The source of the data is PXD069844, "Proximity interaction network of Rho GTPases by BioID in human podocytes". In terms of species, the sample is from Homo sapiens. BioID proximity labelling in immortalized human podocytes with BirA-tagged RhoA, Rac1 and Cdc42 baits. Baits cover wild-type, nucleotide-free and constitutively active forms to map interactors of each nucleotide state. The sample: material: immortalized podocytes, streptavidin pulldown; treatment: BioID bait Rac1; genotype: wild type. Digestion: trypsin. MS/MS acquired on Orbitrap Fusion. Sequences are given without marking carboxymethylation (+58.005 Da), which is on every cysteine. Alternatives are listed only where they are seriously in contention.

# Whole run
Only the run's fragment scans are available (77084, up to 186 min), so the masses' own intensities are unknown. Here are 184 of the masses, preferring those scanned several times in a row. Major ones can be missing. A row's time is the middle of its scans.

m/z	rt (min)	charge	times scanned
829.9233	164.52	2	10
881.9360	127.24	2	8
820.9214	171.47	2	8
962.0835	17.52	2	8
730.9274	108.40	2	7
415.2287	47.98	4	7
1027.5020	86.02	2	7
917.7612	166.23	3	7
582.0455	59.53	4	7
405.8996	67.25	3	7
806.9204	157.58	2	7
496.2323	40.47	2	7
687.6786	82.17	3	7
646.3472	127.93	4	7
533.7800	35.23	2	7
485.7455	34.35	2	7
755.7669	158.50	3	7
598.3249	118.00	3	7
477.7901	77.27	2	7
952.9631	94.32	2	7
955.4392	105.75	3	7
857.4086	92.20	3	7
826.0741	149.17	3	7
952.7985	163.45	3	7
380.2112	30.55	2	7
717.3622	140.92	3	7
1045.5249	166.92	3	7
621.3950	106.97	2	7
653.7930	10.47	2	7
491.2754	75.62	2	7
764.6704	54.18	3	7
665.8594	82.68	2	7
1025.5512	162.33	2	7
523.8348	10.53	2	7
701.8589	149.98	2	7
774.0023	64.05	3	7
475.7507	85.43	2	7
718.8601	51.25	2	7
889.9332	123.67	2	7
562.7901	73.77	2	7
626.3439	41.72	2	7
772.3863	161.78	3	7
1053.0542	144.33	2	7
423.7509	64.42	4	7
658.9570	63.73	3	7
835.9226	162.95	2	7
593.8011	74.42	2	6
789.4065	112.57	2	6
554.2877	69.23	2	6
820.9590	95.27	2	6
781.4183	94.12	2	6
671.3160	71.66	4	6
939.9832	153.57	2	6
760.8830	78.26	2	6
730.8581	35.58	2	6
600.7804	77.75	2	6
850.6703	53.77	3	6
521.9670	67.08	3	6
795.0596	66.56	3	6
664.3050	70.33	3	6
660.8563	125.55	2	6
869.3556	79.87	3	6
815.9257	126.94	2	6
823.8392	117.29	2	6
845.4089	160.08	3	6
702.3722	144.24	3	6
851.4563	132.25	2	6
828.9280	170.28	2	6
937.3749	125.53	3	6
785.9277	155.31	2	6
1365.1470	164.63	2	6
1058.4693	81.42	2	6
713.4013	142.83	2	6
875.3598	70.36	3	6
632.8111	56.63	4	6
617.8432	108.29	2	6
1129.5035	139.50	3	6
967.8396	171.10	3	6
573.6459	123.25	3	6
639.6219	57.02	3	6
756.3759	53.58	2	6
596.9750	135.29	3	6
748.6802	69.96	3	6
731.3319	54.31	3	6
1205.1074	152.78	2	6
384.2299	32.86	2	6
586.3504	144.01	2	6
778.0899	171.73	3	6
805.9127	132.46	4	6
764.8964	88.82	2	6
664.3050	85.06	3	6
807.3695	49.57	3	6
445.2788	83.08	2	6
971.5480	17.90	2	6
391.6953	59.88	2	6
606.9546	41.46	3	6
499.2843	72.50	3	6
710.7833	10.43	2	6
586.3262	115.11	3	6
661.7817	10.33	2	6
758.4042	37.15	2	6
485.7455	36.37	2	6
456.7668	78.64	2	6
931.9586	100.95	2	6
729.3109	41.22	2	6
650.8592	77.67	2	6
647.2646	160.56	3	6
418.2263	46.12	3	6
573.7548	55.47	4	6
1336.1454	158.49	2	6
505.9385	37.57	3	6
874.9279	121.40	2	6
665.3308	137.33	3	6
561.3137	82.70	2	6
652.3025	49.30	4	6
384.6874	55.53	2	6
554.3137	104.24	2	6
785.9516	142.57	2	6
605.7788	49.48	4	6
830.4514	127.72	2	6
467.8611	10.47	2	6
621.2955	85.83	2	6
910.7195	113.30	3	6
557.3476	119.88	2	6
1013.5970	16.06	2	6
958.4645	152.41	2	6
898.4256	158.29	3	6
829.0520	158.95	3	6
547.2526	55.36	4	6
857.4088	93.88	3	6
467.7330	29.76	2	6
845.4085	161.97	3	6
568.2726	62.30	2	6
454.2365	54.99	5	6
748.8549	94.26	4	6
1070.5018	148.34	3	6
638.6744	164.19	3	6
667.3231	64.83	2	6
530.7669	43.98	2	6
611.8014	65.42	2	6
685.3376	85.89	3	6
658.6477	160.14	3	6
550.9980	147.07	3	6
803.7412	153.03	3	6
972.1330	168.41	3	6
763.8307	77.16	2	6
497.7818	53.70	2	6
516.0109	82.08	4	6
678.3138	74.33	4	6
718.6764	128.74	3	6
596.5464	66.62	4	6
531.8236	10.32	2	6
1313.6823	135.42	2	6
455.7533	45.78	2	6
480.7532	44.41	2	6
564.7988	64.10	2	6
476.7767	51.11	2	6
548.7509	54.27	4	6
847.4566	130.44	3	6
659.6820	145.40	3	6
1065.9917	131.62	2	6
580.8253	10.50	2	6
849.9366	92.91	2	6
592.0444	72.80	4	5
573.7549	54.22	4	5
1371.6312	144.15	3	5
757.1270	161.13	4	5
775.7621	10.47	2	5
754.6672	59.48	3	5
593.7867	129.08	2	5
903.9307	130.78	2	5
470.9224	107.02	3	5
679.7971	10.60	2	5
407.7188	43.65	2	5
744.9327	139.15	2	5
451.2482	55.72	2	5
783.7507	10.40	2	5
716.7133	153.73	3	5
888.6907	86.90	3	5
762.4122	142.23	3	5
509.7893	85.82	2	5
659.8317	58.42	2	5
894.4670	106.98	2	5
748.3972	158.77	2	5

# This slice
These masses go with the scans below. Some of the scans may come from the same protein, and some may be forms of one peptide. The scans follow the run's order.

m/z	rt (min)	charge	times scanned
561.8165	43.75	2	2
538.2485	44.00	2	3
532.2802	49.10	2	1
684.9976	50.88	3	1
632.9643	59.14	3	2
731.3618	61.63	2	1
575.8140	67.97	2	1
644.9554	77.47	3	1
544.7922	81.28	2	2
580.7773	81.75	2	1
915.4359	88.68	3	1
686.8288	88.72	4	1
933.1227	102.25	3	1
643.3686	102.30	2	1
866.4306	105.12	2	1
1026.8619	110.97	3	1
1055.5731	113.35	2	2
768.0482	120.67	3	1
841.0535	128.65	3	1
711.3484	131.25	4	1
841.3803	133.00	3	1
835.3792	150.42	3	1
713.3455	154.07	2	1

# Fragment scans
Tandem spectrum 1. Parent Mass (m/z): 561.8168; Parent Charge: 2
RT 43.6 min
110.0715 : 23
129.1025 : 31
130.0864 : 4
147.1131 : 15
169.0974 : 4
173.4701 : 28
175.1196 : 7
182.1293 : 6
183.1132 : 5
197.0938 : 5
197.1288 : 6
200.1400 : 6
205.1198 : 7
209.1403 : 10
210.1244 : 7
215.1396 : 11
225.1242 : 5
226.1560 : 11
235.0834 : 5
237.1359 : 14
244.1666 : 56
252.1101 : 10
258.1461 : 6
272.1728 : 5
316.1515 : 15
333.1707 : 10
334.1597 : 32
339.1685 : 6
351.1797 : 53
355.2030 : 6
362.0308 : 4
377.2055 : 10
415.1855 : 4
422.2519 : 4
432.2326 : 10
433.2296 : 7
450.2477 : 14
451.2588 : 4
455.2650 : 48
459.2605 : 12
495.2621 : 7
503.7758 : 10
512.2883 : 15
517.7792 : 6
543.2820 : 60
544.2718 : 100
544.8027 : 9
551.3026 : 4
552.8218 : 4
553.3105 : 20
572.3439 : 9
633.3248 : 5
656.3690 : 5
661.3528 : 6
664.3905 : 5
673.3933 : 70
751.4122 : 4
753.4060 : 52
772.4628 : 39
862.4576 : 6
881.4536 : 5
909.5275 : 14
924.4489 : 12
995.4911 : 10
Proposed peptide: VNHVTLSQPK - 0.99
Protein: Beta-2-microglobulin (B2M, P61769)
Interpreted peaks:
147.11 y_1
244.17 y_2
459.26 y_4
572.34 y_5
673.39 y_6
772.46 y_7
909.53 y_8
455.27 y_8(2+)
512.29 y_9(2+)
351.18 b_3
450.25 b_4
551.30 b_5
664.39 b_6
751.41 b_7
129.10 y_1-18
130.09 y_1-17
226.16 y_2-18
355.20 y_3-17
656.37 y_6-17
503.78 y_9-17(2+)
197.09 b_2-17
333.17 b_3-18
334.16 b_3-17
432.23 b_4-18
433.23 b_4-17
862.46 b_8-17
422.25 a_4
552.82 precursor-18(2+)
553.31 precursor-17(2+)
197.13 TL-18 internal
209.14 HV-28 internal
215.14 TL internal
237.14 HV internal
252.11 NH internal
110.07 imm. H

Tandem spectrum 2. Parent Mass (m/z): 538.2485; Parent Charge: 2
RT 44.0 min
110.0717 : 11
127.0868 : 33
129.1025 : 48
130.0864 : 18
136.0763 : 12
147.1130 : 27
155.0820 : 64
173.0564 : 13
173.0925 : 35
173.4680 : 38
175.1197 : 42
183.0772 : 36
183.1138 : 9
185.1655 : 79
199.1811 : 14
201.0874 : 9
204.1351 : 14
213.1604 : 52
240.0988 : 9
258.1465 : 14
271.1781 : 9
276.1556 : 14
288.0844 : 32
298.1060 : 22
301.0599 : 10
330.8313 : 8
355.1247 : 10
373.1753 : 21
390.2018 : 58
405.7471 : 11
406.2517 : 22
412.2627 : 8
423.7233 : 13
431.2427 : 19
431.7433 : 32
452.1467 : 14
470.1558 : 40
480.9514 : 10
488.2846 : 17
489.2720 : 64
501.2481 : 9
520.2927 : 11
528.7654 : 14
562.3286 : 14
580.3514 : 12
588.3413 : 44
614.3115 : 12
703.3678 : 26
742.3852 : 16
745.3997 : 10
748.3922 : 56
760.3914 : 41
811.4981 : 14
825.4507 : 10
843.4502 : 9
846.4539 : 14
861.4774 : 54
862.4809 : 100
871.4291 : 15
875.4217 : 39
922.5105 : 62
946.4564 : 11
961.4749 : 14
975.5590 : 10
Proposed peptide: EADGDVVNEK - 0.99
Protein: Arginine/serine-rich protein PNISR (PNISR, Q8TF01)
Interpreted peaks:
147.11 y_1
276.16 y_2
390.20 y_3
489.27 y_4
588.34 y_5
703.37 y_6
760.39 y_7
875.42 y_8
946.46 y_9
201.09 b_2
129.10 y_1-18
130.09 y_1-17
258.15 y_2-18
373.18 y_3-17
742.39 y_7-18
183.08 b_2-18
298.11 b_3-18
355.12 b_4-18
470.16 b_5-18
173.09 a_2
288.08 DGD internal

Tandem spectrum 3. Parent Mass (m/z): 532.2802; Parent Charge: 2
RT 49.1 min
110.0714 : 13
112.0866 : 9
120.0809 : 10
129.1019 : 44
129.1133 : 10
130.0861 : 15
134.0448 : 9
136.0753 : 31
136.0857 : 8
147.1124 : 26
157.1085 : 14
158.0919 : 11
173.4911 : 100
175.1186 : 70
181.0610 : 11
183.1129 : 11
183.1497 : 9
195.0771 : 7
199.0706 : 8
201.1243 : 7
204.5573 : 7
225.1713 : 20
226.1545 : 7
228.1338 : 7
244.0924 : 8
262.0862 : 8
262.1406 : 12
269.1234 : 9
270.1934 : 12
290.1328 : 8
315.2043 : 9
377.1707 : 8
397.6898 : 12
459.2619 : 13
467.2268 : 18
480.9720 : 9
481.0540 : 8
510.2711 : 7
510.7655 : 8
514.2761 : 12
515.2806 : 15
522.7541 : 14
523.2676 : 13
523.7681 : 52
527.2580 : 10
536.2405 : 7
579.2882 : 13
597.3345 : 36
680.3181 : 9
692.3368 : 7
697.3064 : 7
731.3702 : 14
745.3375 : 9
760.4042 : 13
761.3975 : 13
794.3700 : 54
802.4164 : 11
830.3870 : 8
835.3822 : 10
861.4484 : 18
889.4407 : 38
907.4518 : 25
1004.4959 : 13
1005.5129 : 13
Proposed peptide: RLPTEYER - 0.99
Protein: MAP/microtubule affinity-regulating kinase 3 (MARK3, P27448)
Interpreted peaks:
175.12 y_1
467.23 y_3
697.31 y_5
794.37 y_6
397.69 y_6(2+)
907.45 y_7
270.19 b_2
597.33 b_5
760.40 b_6
889.44 b_7
157.11 y_1-18
158.09 y_1-17
129.11 a_1
861.45 a_7
523.27 precursor-18(2+)
523.77 precursor-17(2+)
112.09 imm. R-17
136.08 imm. Y

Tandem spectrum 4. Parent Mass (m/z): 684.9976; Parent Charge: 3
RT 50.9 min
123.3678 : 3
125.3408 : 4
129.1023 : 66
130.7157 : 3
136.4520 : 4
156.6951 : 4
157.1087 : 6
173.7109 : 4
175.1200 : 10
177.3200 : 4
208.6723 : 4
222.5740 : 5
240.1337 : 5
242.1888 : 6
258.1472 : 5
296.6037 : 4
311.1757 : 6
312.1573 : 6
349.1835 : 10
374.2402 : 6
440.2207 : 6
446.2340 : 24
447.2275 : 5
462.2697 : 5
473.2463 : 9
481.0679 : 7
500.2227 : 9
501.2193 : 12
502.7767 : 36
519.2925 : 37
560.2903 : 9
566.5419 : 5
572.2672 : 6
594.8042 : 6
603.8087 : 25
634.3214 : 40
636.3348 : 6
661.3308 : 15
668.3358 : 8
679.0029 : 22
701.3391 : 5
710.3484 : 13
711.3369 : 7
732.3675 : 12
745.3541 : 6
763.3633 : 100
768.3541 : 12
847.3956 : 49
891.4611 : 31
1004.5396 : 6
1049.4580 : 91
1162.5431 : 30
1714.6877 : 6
Proposed peptide: RSQTSTADSDLKEDGISSR - 0.99
Protein: MAP/microtubule affinity-regulating kinase 3 (MARK3, P27448)
Interpreted peaks:
175.12 y_1
349.18 y_3
462.27 y_4
519.29 y_5
634.32 y_6
763.36 y_7
891.46 y_8
446.23 y_8(2+)
1004.54 y_9
502.78 y_9(2+)
560.29 y_10(2+)
603.81 y_11(2+)
473.25 b_4
661.33 b_6
732.37 b_7
847.40 b_8
1049.46 b_10
1162.54 b_11
710.35 b_13(2+)
157.11 y_1-18
745.35 y_7-18
594.80 y_11-18(2+)
701.34 b_13-18(2+)
679.00 precursor-18(3+)
240.13 KE-18 internal
242.19 LK internal
258.15 KE internal

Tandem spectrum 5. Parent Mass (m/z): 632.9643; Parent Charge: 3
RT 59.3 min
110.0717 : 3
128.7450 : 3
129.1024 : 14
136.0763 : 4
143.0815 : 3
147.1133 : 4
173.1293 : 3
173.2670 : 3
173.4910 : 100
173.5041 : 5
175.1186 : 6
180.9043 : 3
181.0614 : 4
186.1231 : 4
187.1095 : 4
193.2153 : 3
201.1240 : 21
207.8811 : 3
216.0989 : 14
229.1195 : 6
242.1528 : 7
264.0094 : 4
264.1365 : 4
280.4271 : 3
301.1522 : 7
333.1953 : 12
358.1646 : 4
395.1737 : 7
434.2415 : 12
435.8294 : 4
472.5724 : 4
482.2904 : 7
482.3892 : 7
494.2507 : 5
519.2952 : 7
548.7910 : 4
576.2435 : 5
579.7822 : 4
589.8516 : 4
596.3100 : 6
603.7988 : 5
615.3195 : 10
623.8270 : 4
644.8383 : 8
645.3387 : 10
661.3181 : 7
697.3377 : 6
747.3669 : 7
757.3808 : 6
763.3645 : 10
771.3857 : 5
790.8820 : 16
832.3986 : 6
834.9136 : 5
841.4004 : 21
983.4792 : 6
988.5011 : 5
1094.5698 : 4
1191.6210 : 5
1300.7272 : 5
Relative to scan 4, this peptide measures about 156.10 Da lighter. Recurring here: that scan's y_1, y_5, y_7 and y_11(2+).
Proposed peptide: SQTSTADSDLKEDGISSR - 0.90
Protein: MAP/microtubule affinity-regulating kinase 3 (MARK3, P27448)
Interpreted peaks:
175.12 y_1
519.30 y_5
763.36 y_7
603.80 y_11(2+)
661.32 y_12(2+)
747.37 y_14(2+)
790.88 y_15(2+)
841.40 y_16(2+)
216.10 b_2
494.25 y_9-17(2+)
832.40 y_16-18(2+)

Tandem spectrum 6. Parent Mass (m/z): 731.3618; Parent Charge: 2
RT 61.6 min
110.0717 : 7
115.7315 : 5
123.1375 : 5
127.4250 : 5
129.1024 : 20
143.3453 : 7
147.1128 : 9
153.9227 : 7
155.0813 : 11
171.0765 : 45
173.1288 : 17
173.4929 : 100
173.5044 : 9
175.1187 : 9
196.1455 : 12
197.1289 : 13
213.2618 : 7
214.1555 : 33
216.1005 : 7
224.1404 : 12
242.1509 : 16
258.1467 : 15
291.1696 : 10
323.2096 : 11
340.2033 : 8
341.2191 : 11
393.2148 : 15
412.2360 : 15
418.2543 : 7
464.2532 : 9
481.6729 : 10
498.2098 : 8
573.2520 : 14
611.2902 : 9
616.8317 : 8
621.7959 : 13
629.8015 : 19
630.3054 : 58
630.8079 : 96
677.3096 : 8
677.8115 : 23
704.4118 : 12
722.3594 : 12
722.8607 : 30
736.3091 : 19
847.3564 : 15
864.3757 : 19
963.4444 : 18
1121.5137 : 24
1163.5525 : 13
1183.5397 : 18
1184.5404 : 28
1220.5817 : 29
Proposed peptide: QIVSAVQYCHQK - 0.99
Protein: MAP/microtubule affinity-regulating kinase 3 (MARK3, P27448) (or a close relative)
Interpreted peaks:
147.11 y_1
412.24 y_3
573.25 y_4
736.31 y_5
864.38 y_6
963.44 y_7
1121.51 y_9
1220.58 y_10
242.15 b_2
341.22 b_3
129.10 y_1-18
258.15 y_2-17
847.36 y_6-17
224.14 b_2-18
323.21 b_3-18
214.16 a_2
722.36 precursor-18(2+)
722.86 precursor-17(2+)
110.07 imm. H

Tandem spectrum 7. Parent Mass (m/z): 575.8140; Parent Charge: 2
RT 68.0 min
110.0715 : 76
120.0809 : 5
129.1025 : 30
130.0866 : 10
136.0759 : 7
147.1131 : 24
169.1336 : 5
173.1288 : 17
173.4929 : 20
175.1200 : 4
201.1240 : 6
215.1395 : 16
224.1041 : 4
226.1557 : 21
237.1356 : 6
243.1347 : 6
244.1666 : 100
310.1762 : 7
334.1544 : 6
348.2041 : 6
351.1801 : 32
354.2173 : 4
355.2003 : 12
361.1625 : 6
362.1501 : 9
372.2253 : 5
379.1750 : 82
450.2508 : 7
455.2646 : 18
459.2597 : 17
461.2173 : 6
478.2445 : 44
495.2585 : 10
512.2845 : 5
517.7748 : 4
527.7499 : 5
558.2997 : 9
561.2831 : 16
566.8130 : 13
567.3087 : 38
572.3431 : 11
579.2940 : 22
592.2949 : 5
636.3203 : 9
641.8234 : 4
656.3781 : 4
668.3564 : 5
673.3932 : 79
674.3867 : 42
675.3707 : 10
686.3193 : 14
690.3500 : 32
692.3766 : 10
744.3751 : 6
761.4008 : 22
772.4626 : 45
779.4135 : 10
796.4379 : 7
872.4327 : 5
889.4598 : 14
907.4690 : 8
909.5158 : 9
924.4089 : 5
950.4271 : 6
Against scan 1, the neutral mass is about 27.99 Da heavier. Shared peaks include that scan's y_2, y_4, y_5, y_6, y_7, y_8, y_8(2+) and y_9(2+). Shifted by that mass: scan 1's b_3 to 379.18, b_4 to 478.24, b_5 to 579.29, b_6 to 692.38, b_7 to 779.41.
Proposed peptide: (+27.99)-VNHVTLSQPK - 0.85
Protein: Beta-2-microglobulin (B2M, P61769)
Interpreted peaks:
147.11 y_1
244.17 y_2
372.23 y_3
459.26 y_4
572.34 y_5
673.39 y_6
772.46 y_7
909.52 y_8
455.26 y_8(2+)
512.28 y_9(2+)
379.18 b_3
478.24 b_4
579.29 b_5
692.38 b_6
779.41 b_7
907.47 b_8
129.10 y_1-18
130.09 y_1-17
226.16 y_2-18
354.22 y_3-18
355.20 y_3-17
224.10 b_2-18
361.16 b_3-18
362.15 b_3-17
461.22 b_4-17
561.28 b_5-18
761.40 b_7-18
889.46 b_8-18
351.18 a_3
450.25 a_4
566.81 precursor-18(2+)
567.31 precursor-17(2+)
173.13 VT-28 internal
201.12 VT internal
215.14 TL internal
237.14 HV internal
110.07 imm. H

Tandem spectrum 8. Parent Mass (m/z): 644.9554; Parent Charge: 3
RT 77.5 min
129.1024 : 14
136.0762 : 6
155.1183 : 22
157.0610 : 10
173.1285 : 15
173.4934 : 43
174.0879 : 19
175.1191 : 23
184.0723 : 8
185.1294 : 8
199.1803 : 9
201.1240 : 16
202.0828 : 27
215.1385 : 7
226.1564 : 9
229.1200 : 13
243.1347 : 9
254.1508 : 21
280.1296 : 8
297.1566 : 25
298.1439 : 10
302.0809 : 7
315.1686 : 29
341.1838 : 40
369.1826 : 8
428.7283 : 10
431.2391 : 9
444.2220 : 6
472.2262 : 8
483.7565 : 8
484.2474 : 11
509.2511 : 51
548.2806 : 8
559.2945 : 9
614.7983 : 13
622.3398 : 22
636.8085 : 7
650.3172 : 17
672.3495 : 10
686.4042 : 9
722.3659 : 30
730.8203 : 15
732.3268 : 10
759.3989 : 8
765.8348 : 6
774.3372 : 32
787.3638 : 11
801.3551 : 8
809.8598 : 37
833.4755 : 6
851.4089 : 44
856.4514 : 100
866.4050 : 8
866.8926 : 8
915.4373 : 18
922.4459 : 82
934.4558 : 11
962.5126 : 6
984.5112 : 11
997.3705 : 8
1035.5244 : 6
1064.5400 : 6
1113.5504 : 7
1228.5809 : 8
Proposed peptide: NSIASCADEQPHIGNYR - 0.99
Protein: MAP/microtubule affinity-regulating kinase 3 (MARK3, P27448)
Interpreted peaks:
175.12 y_1
509.25 y_4
622.34 y_5
759.40 y_6
856.45 y_7
428.73 y_7(2+)
984.51 y_8
1113.55 y_9
1228.58 y_10
614.80 y_10(2+)
650.32 y_11(2+)
730.82 y_12(2+)
774.34 y_13(2+)
809.86 y_14(2+)
866.41 y_15(2+)
202.08 b_2
315.17 b_3
484.25 y_8-17(2+)
548.28 y_9-18(2+)
765.83 y_13-17(2+)
801.36 y_14-17(2+)
184.07 b_2-18
297.16 b_3-18
298.14 b_3-17
369.18 b_4-17
732.33 b_14-18(2+)
174.09 a_2
173.13 SI-28 internal
185.13 IA internal
201.12 SI internal
136.08 imm. Y

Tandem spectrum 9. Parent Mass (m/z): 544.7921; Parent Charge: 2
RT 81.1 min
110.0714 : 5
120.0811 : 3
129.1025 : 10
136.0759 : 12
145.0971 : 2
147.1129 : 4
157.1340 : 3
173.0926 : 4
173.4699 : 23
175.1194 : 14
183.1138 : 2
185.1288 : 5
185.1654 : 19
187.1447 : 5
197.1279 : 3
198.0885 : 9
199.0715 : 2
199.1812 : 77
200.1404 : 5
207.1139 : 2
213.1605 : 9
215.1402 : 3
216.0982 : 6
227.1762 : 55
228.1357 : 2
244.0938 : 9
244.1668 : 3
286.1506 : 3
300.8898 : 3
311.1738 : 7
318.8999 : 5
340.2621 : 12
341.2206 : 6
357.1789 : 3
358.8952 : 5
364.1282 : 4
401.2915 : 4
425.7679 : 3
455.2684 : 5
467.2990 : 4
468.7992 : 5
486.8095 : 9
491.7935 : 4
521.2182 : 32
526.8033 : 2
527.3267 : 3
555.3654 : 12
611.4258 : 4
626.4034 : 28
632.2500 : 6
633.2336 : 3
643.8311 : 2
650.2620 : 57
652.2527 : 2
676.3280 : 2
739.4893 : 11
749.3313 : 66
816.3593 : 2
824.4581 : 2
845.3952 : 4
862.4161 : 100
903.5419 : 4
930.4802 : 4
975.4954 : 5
Proposed peptide: LIIVEGCQR - 0.99
Protein: Sodium/potassium-transporting ATPase subunit alpha-1 (ATP1A1, P05023) (or a close relative)
Interpreted peaks:
175.12 y_1
521.22 y_4
650.26 y_5
749.33 y_6
862.42 y_7
975.50 y_8
227.18 b_2
340.26 b_3
286.15 y_2-17
632.25 y_5-18
633.23 y_5-17
845.40 y_7-17
199.18 a_2
185.17 IV-28 internal
213.16 IV internal

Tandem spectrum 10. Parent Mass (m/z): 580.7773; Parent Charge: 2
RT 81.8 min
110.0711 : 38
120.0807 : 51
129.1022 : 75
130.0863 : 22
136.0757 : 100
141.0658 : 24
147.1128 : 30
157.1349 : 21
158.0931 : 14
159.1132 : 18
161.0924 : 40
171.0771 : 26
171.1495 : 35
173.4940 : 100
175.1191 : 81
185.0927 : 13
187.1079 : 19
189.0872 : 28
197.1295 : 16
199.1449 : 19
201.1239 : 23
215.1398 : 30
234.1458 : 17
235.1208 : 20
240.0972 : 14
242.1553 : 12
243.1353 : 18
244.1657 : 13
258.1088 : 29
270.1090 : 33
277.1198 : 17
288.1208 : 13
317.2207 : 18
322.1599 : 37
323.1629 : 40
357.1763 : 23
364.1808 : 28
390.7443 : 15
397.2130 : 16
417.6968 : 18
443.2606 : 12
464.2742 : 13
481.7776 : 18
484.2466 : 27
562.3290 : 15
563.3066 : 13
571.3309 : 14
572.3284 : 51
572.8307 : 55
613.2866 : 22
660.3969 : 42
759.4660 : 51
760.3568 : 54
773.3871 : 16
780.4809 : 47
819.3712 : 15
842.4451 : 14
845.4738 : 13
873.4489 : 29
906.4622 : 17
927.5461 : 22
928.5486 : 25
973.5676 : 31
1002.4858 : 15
Proposed peptide: GTEIFEYSSK - 0.99
Protein: Teneurin-3 (TENM3, Q9P273)
Interpreted peaks:
147.11 y_1
234.15 y_2
484.25 y_4
613.29 y_5
760.36 y_6
873.45 y_7
1002.49 y_8
288.12 b_3
129.10 y_1-18
130.09 y_1-17
141.07 b_2-18
270.11 b_3-18
120.08 imm. F
136.08 imm. Y

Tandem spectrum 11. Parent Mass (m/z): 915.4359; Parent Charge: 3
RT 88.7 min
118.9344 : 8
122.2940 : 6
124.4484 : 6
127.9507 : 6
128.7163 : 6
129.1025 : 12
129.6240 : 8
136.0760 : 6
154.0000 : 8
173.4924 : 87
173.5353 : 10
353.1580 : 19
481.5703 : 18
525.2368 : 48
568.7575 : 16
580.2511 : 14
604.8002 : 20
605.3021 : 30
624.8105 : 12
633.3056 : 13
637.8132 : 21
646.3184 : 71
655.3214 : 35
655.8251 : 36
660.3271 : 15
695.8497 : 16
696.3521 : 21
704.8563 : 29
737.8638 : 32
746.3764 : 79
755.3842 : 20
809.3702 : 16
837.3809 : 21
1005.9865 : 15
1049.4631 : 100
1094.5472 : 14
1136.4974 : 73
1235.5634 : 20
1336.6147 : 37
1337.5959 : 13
Proposed peptide: TNHIGHTGYLNTVTVSPDGSLCASGGK - 0.90
Protein: Small ribosomal subunit protein RACK1 (RACK1, P63244)
Interpreted peaks:
580.25 y_6
837.38 y_9
1049.46 y_11
525.24 y_11(2+)
1136.50 y_12
568.76 y_12(2+)
1235.56 y_13
1336.61 y_14
353.16 b_3
660.33 b_6
1094.55 b_10
604.80 b_11(2+)
655.32 b_12(2+)
704.86 b_13(2+)
755.38 b_14(2+)
129.10 y_1-18
646.32 b_12-18(2+)
695.85 b_13-18(2+)
696.35 b_13-17(2+)
746.38 b_14-18(2+)
136.08 imm. Y
655.83 b_12(2+) iso1

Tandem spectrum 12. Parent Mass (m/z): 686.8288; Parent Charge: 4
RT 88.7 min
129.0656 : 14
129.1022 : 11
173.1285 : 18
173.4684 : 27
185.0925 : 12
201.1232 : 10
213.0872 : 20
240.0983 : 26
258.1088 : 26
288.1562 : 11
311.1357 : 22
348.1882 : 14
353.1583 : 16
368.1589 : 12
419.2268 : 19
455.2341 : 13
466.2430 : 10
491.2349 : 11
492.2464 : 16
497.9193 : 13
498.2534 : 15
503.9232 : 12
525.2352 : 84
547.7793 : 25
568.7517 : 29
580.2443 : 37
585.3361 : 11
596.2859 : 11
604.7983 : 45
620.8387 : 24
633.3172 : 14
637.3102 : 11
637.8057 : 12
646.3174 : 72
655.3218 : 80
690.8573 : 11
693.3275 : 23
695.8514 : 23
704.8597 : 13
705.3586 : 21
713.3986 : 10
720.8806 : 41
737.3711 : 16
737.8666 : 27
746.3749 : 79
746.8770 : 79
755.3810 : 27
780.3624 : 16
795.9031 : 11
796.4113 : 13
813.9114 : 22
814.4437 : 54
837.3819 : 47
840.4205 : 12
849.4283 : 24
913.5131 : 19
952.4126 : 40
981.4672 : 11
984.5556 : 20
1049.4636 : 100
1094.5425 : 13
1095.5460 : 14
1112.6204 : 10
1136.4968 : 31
The same neutral mass as scan 11, at another charge and at about the same time. Recurring here: scan 11's b_13(2+), b_14(2+), y_6, y_9, y_11, y_11(2+), y_12 and y_12(2+).
Proposed peptide: TNHIGHTGYLNTVTVSPDGSLCASGGK - 0.99
Protein: Small ribosomal subunit protein RACK1 (RACK1, P63244)
Interpreted peaks:
348.19 y_4
419.23 y_5
580.24 y_6
693.33 y_7
780.36 y_8
837.38 y_9
952.41 y_10
1049.46 y_11
525.24 y_11(2+)
1136.50 y_12
568.75 y_12(2+)
353.16 b_3
466.24 b_4
981.47 b_9
491.23 b_9(2+)
1094.54 b_10
547.78 b_10(2+)
604.80 b_11(2+)
655.32 b_12(2+)
704.86 b_13(2+)
755.38 b_14(2+)
503.92 b_14(3+)
129.10 y_1-18
596.29 b_11-17(2+)
646.32 b_12-18(2+)
695.85 b_13-18(2+)
746.37 b_14-18(2+)
746.88 b_14-17(2+)
795.90 b_15-18(2+)
796.41 b_15-17(2+)
173.13 TV-28 internal
185.09 SP internal
201.12 TV internal
213.09 PD internal
288.16 TVS internal
492.25 YLNT internal
705.36 b_13(2+) iso1
1095.55 b_10 iso1

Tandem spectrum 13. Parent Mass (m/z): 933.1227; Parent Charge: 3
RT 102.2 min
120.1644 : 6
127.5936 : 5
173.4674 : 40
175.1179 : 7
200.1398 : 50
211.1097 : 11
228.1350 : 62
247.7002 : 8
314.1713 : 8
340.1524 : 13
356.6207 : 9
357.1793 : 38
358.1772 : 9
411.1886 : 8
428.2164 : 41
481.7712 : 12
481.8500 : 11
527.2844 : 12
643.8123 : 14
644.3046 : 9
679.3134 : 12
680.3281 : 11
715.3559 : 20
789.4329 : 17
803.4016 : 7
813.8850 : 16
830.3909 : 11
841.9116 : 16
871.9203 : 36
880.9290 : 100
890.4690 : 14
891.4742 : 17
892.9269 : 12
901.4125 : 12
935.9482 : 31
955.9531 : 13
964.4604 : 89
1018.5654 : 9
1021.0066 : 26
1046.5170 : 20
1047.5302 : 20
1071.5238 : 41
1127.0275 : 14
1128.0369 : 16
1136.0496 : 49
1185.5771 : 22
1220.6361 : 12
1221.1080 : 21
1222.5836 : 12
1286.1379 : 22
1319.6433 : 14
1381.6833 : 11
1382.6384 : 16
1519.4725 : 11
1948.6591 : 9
Proposed peptide: NLEAVETLGSTSTICSDKTGTLTQNR - 0.99
Protein: Sodium/potassium-transporting ATPase subunit alpha-1 (ATP1A1, P05023) (or a close relative)
Interpreted peaks:
175.12 y_1
789.43 y_7
890.47 y_8
1018.57 y_9
1220.64 y_11
841.91 y_15(2+)
935.95 y_17(2+)
964.46 y_18(2+)
1021.01 y_19(2+)
1071.52 y_20(2+)
1136.05 y_21(2+)
1185.58 y_22(2+)
1221.11 y_23(2+)
228.14 b_2
357.18 b_3
428.22 b_4
527.28 b_5
955.95 y_18-17(2+)
1127.03 y_21-18(2+)
211.11 b_2-17
340.15 b_3-17
411.19 b_4-17
200.14 a_2
314.17 LEA internal

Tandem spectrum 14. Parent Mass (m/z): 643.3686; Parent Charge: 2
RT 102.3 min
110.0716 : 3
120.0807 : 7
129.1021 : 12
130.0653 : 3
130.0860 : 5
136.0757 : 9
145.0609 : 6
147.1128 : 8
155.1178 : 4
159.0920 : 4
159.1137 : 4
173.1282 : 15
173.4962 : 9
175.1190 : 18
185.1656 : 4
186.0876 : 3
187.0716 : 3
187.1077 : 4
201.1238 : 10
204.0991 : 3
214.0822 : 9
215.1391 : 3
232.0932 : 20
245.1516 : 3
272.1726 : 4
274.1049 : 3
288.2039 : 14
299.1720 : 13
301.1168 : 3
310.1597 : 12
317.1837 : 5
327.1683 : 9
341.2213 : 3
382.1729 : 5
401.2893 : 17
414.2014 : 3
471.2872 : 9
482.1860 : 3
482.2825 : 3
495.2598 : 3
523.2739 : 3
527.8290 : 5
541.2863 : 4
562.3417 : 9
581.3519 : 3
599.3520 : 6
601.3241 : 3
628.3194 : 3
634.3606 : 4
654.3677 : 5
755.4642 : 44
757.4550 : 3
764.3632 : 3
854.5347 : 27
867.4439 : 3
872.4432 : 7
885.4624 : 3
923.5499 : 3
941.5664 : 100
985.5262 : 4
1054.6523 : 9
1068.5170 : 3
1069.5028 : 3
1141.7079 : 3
Proposed peptide: SGSISVK(+226.08)IIR - 0.90
Protein: Arginine/serine-rich protein PNISR (PNISR, Q8TF01)
Interpreted peaks:
175.12 y_1
288.20 y_2
401.29 y_3
755.46 y_4
854.53 y_5
941.57 y_6
471.29 y_6(2+)
1054.65 y_7
527.83 y_7(2+)
145.06 b_2
232.09 b_3
885.46 b_7
923.55 y_6-18
562.34 y_8-18(2+)
214.08 b_3-18
327.17 b_4-18
414.20 b_5-18
867.44 b_7-18
204.10 a_3
634.36 precursor-18(2+)
159.11 SV-28 internal
173.13 SI-28 internal
187.11 SV internal
201.12 SI internal
523.27 SVK(+226.08)-18 internal
541.29 SVK(+226.08) internal
581.35 K(+226.08)II internal
654.37 ISVK(+226.08) internal

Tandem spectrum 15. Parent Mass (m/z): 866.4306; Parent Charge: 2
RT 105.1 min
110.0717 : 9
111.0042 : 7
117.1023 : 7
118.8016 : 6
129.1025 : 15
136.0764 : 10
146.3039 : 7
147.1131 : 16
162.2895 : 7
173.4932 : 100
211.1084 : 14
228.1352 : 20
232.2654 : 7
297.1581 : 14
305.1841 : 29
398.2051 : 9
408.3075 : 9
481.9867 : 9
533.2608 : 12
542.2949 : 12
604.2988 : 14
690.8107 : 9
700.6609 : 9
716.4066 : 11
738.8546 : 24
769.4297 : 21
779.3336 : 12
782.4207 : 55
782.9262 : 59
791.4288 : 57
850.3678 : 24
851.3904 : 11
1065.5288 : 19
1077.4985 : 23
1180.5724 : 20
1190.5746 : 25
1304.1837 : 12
Proposed peptide: VQTNVLNIANEDCIK - 0.99
Protein: Teneurin-3 (TENM3, Q9P273)
Interpreted peaks:
147.11 y_1
779.33 y_6
850.37 y_7
1077.50 y_9
1190.57 y_10
228.14 b_2
542.29 b_5
769.43 b_7
129.10 y_1-18
211.11 b_2-17

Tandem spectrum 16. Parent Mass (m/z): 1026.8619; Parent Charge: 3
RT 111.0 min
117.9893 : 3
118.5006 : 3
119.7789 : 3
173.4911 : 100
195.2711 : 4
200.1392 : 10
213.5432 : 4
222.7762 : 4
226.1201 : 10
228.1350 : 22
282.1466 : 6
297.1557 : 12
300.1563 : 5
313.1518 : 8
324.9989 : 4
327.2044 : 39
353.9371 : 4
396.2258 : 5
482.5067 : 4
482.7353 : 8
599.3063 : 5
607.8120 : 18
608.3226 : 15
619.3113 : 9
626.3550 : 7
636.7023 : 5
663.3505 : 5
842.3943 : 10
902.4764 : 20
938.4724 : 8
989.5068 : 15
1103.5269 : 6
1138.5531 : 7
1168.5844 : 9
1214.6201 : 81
Proposed peptide: NLVPTTPGESTAPAQVSTLPQSPAALSSSNR - 0.90
Protein: Isoform 3 of Zinc finger CCCH-type antiviral protein 1 (ZC3HAV1, Q7Z2W4-3)
Interpreted peaks:
663.35 y_6
902.48 y_9
989.51 y_10
1214.62 y_12
607.81 y_12(2+)
228.14 b_2
327.20 b_3
626.36 b_6
1168.58 b_12
599.31 y_12-17(2+)
200.14 a_2
226.12 PQ internal
282.15 PTT-18 internal
297.16 PAQ internal
300.16 PTT internal
313.15 PQS internal
396.23 PAQV internal

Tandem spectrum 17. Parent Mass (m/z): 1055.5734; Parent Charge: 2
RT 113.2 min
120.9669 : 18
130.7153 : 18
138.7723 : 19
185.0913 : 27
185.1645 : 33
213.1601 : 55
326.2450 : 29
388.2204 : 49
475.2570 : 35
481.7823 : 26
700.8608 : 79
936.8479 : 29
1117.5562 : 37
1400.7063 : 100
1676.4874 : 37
Proposed peptide: VLLSPSIPSVGQDQTLSPGSK - 0.90
Protein: Apoptosis-stimulating of p53 protein 2 (TP53BP2, Q13625)
Interpreted peaks:
388.22 y_4
475.26 y_5
1117.56 y_11
1400.71 y_14
700.86 y_14(2+)
213.16 b_2
326.25 b_3
185.16 a_2
185.09 SP internal

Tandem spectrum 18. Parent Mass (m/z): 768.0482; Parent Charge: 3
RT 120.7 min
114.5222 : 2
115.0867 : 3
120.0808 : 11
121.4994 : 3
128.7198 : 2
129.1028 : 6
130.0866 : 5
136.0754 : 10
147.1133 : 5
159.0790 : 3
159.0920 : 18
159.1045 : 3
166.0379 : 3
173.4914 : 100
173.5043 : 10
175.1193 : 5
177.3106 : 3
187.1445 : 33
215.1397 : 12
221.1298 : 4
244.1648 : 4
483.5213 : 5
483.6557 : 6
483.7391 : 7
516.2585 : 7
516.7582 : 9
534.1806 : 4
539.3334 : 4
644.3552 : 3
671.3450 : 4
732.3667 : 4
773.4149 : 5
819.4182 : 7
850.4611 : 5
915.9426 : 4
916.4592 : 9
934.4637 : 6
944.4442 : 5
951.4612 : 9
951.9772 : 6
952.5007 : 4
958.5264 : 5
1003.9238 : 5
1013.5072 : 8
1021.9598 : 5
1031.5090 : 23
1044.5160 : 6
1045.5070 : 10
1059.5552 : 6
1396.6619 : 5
Proposed peptide: TLWASTFVHDIPN(+0.98)GSSQVVDK - 0.90
Protein: Isoform 3 of Zinc finger CCCH-type antiviral protein 1 (ZC3HAV1, Q7Z2W4-3)
Interpreted peaks:
147.11 y_1
819.42 y_8
934.46 y_9
1031.51 y_10
516.26 y_10(2+)
1396.66 y_13
915.94 y_17(2+)
951.46 y_18(2+)
1044.52 y_19(2+)
215.14 b_2
129.10 y_1-18
130.09 y_1-17
1013.51 y_10-18
187.14 a_2
120.08 imm. F
159.09 imm. W

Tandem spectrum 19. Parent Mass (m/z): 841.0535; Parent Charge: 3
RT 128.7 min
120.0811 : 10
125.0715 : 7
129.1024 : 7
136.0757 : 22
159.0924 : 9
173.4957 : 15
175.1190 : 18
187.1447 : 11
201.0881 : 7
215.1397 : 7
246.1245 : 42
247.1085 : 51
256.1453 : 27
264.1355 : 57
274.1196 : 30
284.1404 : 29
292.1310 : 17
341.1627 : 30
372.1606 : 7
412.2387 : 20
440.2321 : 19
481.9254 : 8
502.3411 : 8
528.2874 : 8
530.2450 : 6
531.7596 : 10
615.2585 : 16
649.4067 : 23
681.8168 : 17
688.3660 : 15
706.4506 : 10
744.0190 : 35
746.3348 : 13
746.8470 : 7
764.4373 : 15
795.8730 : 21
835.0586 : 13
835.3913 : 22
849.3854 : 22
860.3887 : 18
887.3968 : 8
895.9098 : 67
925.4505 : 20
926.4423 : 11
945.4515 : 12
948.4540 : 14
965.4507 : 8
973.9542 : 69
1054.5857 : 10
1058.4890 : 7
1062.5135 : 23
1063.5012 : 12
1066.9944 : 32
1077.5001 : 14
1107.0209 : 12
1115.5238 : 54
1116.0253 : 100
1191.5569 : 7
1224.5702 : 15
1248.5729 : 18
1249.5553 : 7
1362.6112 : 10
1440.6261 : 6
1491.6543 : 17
Proposed peptide: QYPWGVAEVENGEHCDFTILR - 0.99
Protein: Septin-7 (SEPTIN7, Q16181)
Interpreted peaks:
175.12 y_1
502.34 y_4
649.41 y_5
764.44 y_6
925.45 y_7
1062.51 y_8
531.76 y_8(2+)
1191.56 y_9
1248.57 y_10
1362.61 y_11
681.82 y_11(2+)
1491.65 y_12
746.33 y_12(2+)
795.87 y_13(2+)
860.39 y_14(2+)
895.91 y_15(2+)
945.45 y_16(2+)
973.95 y_17(2+)
1066.99 y_18(2+)
1115.52 y_19(2+)
744.02 y_19(3+)
292.13 b_2
887.40 y_15-17(2+)
965.45 y_17-17(2+)
1058.49 y_18-17(2+)
1107.02 y_19-17(2+)
274.12 b_2-18
372.16 b_3-17
615.26 b_5-17
264.14 a_2
835.06 precursor-18(3+)
835.39 precursor-17(3+)
187.14 TI-28 internal
201.09 AE internal
215.14 TI internal
256.15 PW-28 internal
284.14 PW internal
341.16 PWG internal
440.23 PWGV internal
120.08 imm. F
136.08 imm. Y
159.09 imm. W
1116.03 y_19(2+) iso1

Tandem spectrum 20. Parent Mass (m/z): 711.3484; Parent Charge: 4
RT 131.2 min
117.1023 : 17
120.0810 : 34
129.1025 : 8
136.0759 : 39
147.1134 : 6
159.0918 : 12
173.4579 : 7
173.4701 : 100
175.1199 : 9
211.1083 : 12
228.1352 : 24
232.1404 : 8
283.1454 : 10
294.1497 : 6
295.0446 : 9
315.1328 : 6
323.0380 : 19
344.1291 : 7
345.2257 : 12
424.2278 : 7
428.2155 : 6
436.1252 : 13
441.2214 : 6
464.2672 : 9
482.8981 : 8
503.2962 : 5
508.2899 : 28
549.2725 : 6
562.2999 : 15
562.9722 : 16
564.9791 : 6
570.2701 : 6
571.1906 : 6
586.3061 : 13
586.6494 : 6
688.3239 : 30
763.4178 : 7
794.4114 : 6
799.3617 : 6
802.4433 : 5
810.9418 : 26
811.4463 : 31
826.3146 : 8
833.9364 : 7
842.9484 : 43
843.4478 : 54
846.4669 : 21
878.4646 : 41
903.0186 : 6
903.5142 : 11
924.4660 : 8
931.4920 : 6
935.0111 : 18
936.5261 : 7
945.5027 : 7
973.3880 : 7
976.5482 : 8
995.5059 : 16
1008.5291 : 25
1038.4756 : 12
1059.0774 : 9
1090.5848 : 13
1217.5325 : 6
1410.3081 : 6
Proposed peptide: VQCCLYFIAPSGHGLKPLDIEFM(+15.99)K via the M+1 peak - 0.90
Protein: Septin-7 (SEPTIN7, Q16181)
Interpreted peaks:
147.11 y_1
294.15 y_2
441.22 y_3
570.27 y_4
794.41 y_14(2+)
842.95 y_15(2+)
562.30 y_15(3+)
878.46 y_16(2+)
935.01 y_17(2+)
1008.53 y_18(2+)
228.14 b_2
826.31 b_6
973.39 b_7
129.10 y_1-18
810.94 y_15-64(2+)
833.94 y_15-18(2+)
846.47 y_16-64(2+)
976.55 y_18-64(2+)
211.11 b_2-17
424.23 LYF internal
436.13 CCL internal
120.08 imm. F
136.08 imm. Y
811.45 y_15-64(2+) iso1
843.45 y_15(2+) iso1

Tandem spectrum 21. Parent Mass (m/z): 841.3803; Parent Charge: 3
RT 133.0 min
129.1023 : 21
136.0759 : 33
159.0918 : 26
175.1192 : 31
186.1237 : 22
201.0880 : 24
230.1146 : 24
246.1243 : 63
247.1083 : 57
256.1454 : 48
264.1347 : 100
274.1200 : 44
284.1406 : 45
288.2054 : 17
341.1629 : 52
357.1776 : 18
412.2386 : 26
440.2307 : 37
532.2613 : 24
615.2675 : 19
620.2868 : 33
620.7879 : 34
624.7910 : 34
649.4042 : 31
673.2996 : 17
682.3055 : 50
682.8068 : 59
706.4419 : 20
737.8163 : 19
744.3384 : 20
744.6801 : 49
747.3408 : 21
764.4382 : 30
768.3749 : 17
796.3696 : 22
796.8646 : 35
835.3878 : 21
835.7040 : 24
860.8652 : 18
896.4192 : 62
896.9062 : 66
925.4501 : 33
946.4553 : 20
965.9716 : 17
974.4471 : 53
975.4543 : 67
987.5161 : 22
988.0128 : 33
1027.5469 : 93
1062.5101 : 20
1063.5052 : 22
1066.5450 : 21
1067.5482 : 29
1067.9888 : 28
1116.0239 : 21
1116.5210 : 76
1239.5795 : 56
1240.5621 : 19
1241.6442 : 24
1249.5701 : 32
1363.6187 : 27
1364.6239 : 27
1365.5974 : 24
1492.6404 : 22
Against scan 19, this peptide measures about 0.98 Da heavier. Shared peaks include that scan's y_1, y_5, y_6, y_7 and y_8. Shifted by that mass, divided by the ion's charge: that scan's y_11 to 1363.62, y_11(2+) to 682.31, y_12 to 1492.64, y_13(2+) to 796.37, y_14(2+) to 860.87.
Proposed peptide: QYPWGVAEVEN(+0.98)GEHCDFTILR - 0.95
Protein: Septin-7 (SEPTIN7, Q16181)
Interpreted peaks:
175.12 y_1
288.21 y_2
649.40 y_5
764.44 y_6
925.45 y_7
1062.51 y_8
624.79 y_10(2+)
1363.62 y_11
682.31 y_11(2+)
1492.64 y_12
796.37 y_13(2+)
860.87 y_14(2+)
896.42 y_15(2+)
974.45 y_17(2+)
1116.02 y_19(2+)
673.30 y_11-18(2+)
737.82 y_12-18(2+)
274.12 b_2-18
615.27 b_5-17
264.13 a_2
835.39 precursor-18(3+)
835.70 precursor-17(3+)
341.16 PWG internal
357.18 GVAE internal
440.23 PWGV internal
136.08 imm. Y
159.09 imm. W
682.81 y_11(2+) iso1
796.86 y_13(2+) iso1
1063.51 y_8 iso1
1364.62 y_11 iso1

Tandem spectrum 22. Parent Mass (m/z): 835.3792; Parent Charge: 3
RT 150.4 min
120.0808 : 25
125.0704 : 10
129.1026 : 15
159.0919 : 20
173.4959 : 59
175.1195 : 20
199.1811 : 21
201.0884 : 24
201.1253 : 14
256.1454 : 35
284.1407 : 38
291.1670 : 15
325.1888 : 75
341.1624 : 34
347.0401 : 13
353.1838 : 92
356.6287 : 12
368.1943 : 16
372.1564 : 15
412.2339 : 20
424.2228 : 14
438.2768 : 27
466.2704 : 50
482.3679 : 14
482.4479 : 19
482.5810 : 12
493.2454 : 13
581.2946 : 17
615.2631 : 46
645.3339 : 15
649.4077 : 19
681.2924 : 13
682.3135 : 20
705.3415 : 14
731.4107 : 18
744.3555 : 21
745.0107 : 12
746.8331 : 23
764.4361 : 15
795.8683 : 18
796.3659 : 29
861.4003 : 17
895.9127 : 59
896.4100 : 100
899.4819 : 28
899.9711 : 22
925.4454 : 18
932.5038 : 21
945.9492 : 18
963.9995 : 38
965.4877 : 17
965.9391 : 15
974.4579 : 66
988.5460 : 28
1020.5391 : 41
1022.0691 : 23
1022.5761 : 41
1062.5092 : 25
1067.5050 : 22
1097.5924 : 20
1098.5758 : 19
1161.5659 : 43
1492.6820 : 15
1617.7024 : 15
Compared with scan 19, this peptide measures about 17.02 Da lighter. The peaks in common include that scan's y_1, y_5, y_6, y_7, y_8, y_13(2+) and y_15(2+).
Proposed peptide: (-17.03)-QYPWGVAEVENGEHCDFTILR - 0.90
Protein: Septin-7 (SEPTIN7, Q16181)
Interpreted peaks:
175.12 y_1
649.41 y_5
764.44 y_6
925.45 y_7
1062.51 y_8
795.87 y_13(2+)
895.91 y_15(2+)
372.16 b_3
615.26 b_5
896.41 b_8-18
341.16 PWG internal
120.08 imm. F
159.09 imm. W
796.37 y_13(2+) iso1

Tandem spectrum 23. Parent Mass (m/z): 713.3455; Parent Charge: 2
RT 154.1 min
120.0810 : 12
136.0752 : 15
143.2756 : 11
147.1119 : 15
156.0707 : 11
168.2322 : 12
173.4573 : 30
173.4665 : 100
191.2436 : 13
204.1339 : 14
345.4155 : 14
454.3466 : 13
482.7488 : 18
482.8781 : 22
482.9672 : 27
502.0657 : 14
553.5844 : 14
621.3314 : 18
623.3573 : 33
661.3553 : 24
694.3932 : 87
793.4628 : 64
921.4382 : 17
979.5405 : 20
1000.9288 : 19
Proposed peptide: LGCDWVATIFSR - 0.90
Protein: Ubiquitin-associated and SH3 domain-containing protein B (UBASH3B, Q8TF42)
Interpreted peaks:
623.36 y_5
694.39 y_6
793.46 y_7
979.54 y_8
120.08 imm. F

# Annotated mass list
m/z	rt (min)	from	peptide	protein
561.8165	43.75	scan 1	VNHVTLSQPK	B2M
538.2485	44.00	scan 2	EADGDVVNEK	PNISR
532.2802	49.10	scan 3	RLPTEYER	MARK3
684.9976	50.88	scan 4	RSQTSTADSDLKEDGISSR	MARK3
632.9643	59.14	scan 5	SQTSTADSDLKEDGISSR	MARK3
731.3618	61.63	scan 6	QIVSAVQYCHQK	MARK3 (or a close relative)
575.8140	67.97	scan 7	(+27.99)-VNHVTLSQPK	B2M
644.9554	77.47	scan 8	NSIASCADEQPHIGNYR	MARK3
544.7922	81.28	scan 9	LIIVEGCQR	ATP1A1 (or a close relative)
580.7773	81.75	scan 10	GTEIFEYSSK	TENM3
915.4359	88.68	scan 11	TNHIGHTGYLNTVTVSPDGSLCASGGK	RACK1
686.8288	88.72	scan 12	TNHIGHTGYLNTVTVSPDGSLCASGGK	RACK1
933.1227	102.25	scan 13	NLEAVETLGSTSTICSDKTGTLTQNR	ATP1A1 (or a close relative)
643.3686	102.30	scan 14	SGSISVK(+226.08)IIR	PNISR
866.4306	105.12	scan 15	VQTNVLNIANEDCIK	TENM3
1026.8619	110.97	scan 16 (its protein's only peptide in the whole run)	NLVPTTPGESTAPAQVSTLPQSPAALSSSNR	ZC3HAV1 (rests on one peptide)
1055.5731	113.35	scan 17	VLLSPSIPSVGQDQTLSPGSK	TP53BP2
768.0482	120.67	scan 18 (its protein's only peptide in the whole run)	TLWASTFVHDIPN(+0.98)GSSQVVDK	ZC3HAV1 (rests on one peptide)
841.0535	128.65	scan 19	QYPWGVAEVENGEHCDFTILR	SEPTIN7
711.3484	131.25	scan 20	VQCCLYFIAPSGHGLKPLDIEFM(+15.99)K via the M+1 peak	SEPTIN7
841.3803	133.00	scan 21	QYPWGVAEVEN(+0.98)GEHCDFTILR	SEPTIN7
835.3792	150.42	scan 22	(-17.03)-QYPWGVAEVENGEHCDFTILR	SEPTIN7
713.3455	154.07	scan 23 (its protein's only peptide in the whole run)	LGCDWVATIFSR	UBASH3B (rests on one peptide)

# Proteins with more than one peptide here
- Scans 2 and 14: 2 peptides of Arginine/serine-rich protein PNISR (PNISR, Q8TF01). These scans cover residues 473-482 and 724-733 of its 805 residues.
- Scans 3, 4, 5, 6 and 8: 5 peptides of MAP/microtubule affinity-regulating kinase 3 (MARK3, P27448). These scans cover residues 41-57, 161-172, 435-453 and 624-631 of its 753 residues. 1 of the peptides could also come from a close relative.
- Scans 9 and 13: 2 peptides of Sodium/potassium-transporting ATPase subunit alpha-1 (ATP1A1, P05023). These scans cover residues 360-385 and 699-707 of its 1023 residues. Each could also come from a close relative.
- Scans 10 and 15: 2 peptides of Teneurin-3 (TENM3, Q9P273). These scans cover residues 2201-2210 and 2509-2523 of its 2699 residues.
- Scans 16 and 18: 2 peptides of Isoform 3 of Zinc finger CCCH-type antiviral protein 1 (ZC3HAV1, Q7Z2W4-3). These scans cover residues 497-517 and 551-581 of its 624 residues.
- Scans 19, 20, 21 and 22: 2 peptides of Septin-7 (SEPTIN7, Q16181). These scans cover residues 158-181 and 266-286 of its 437 residues.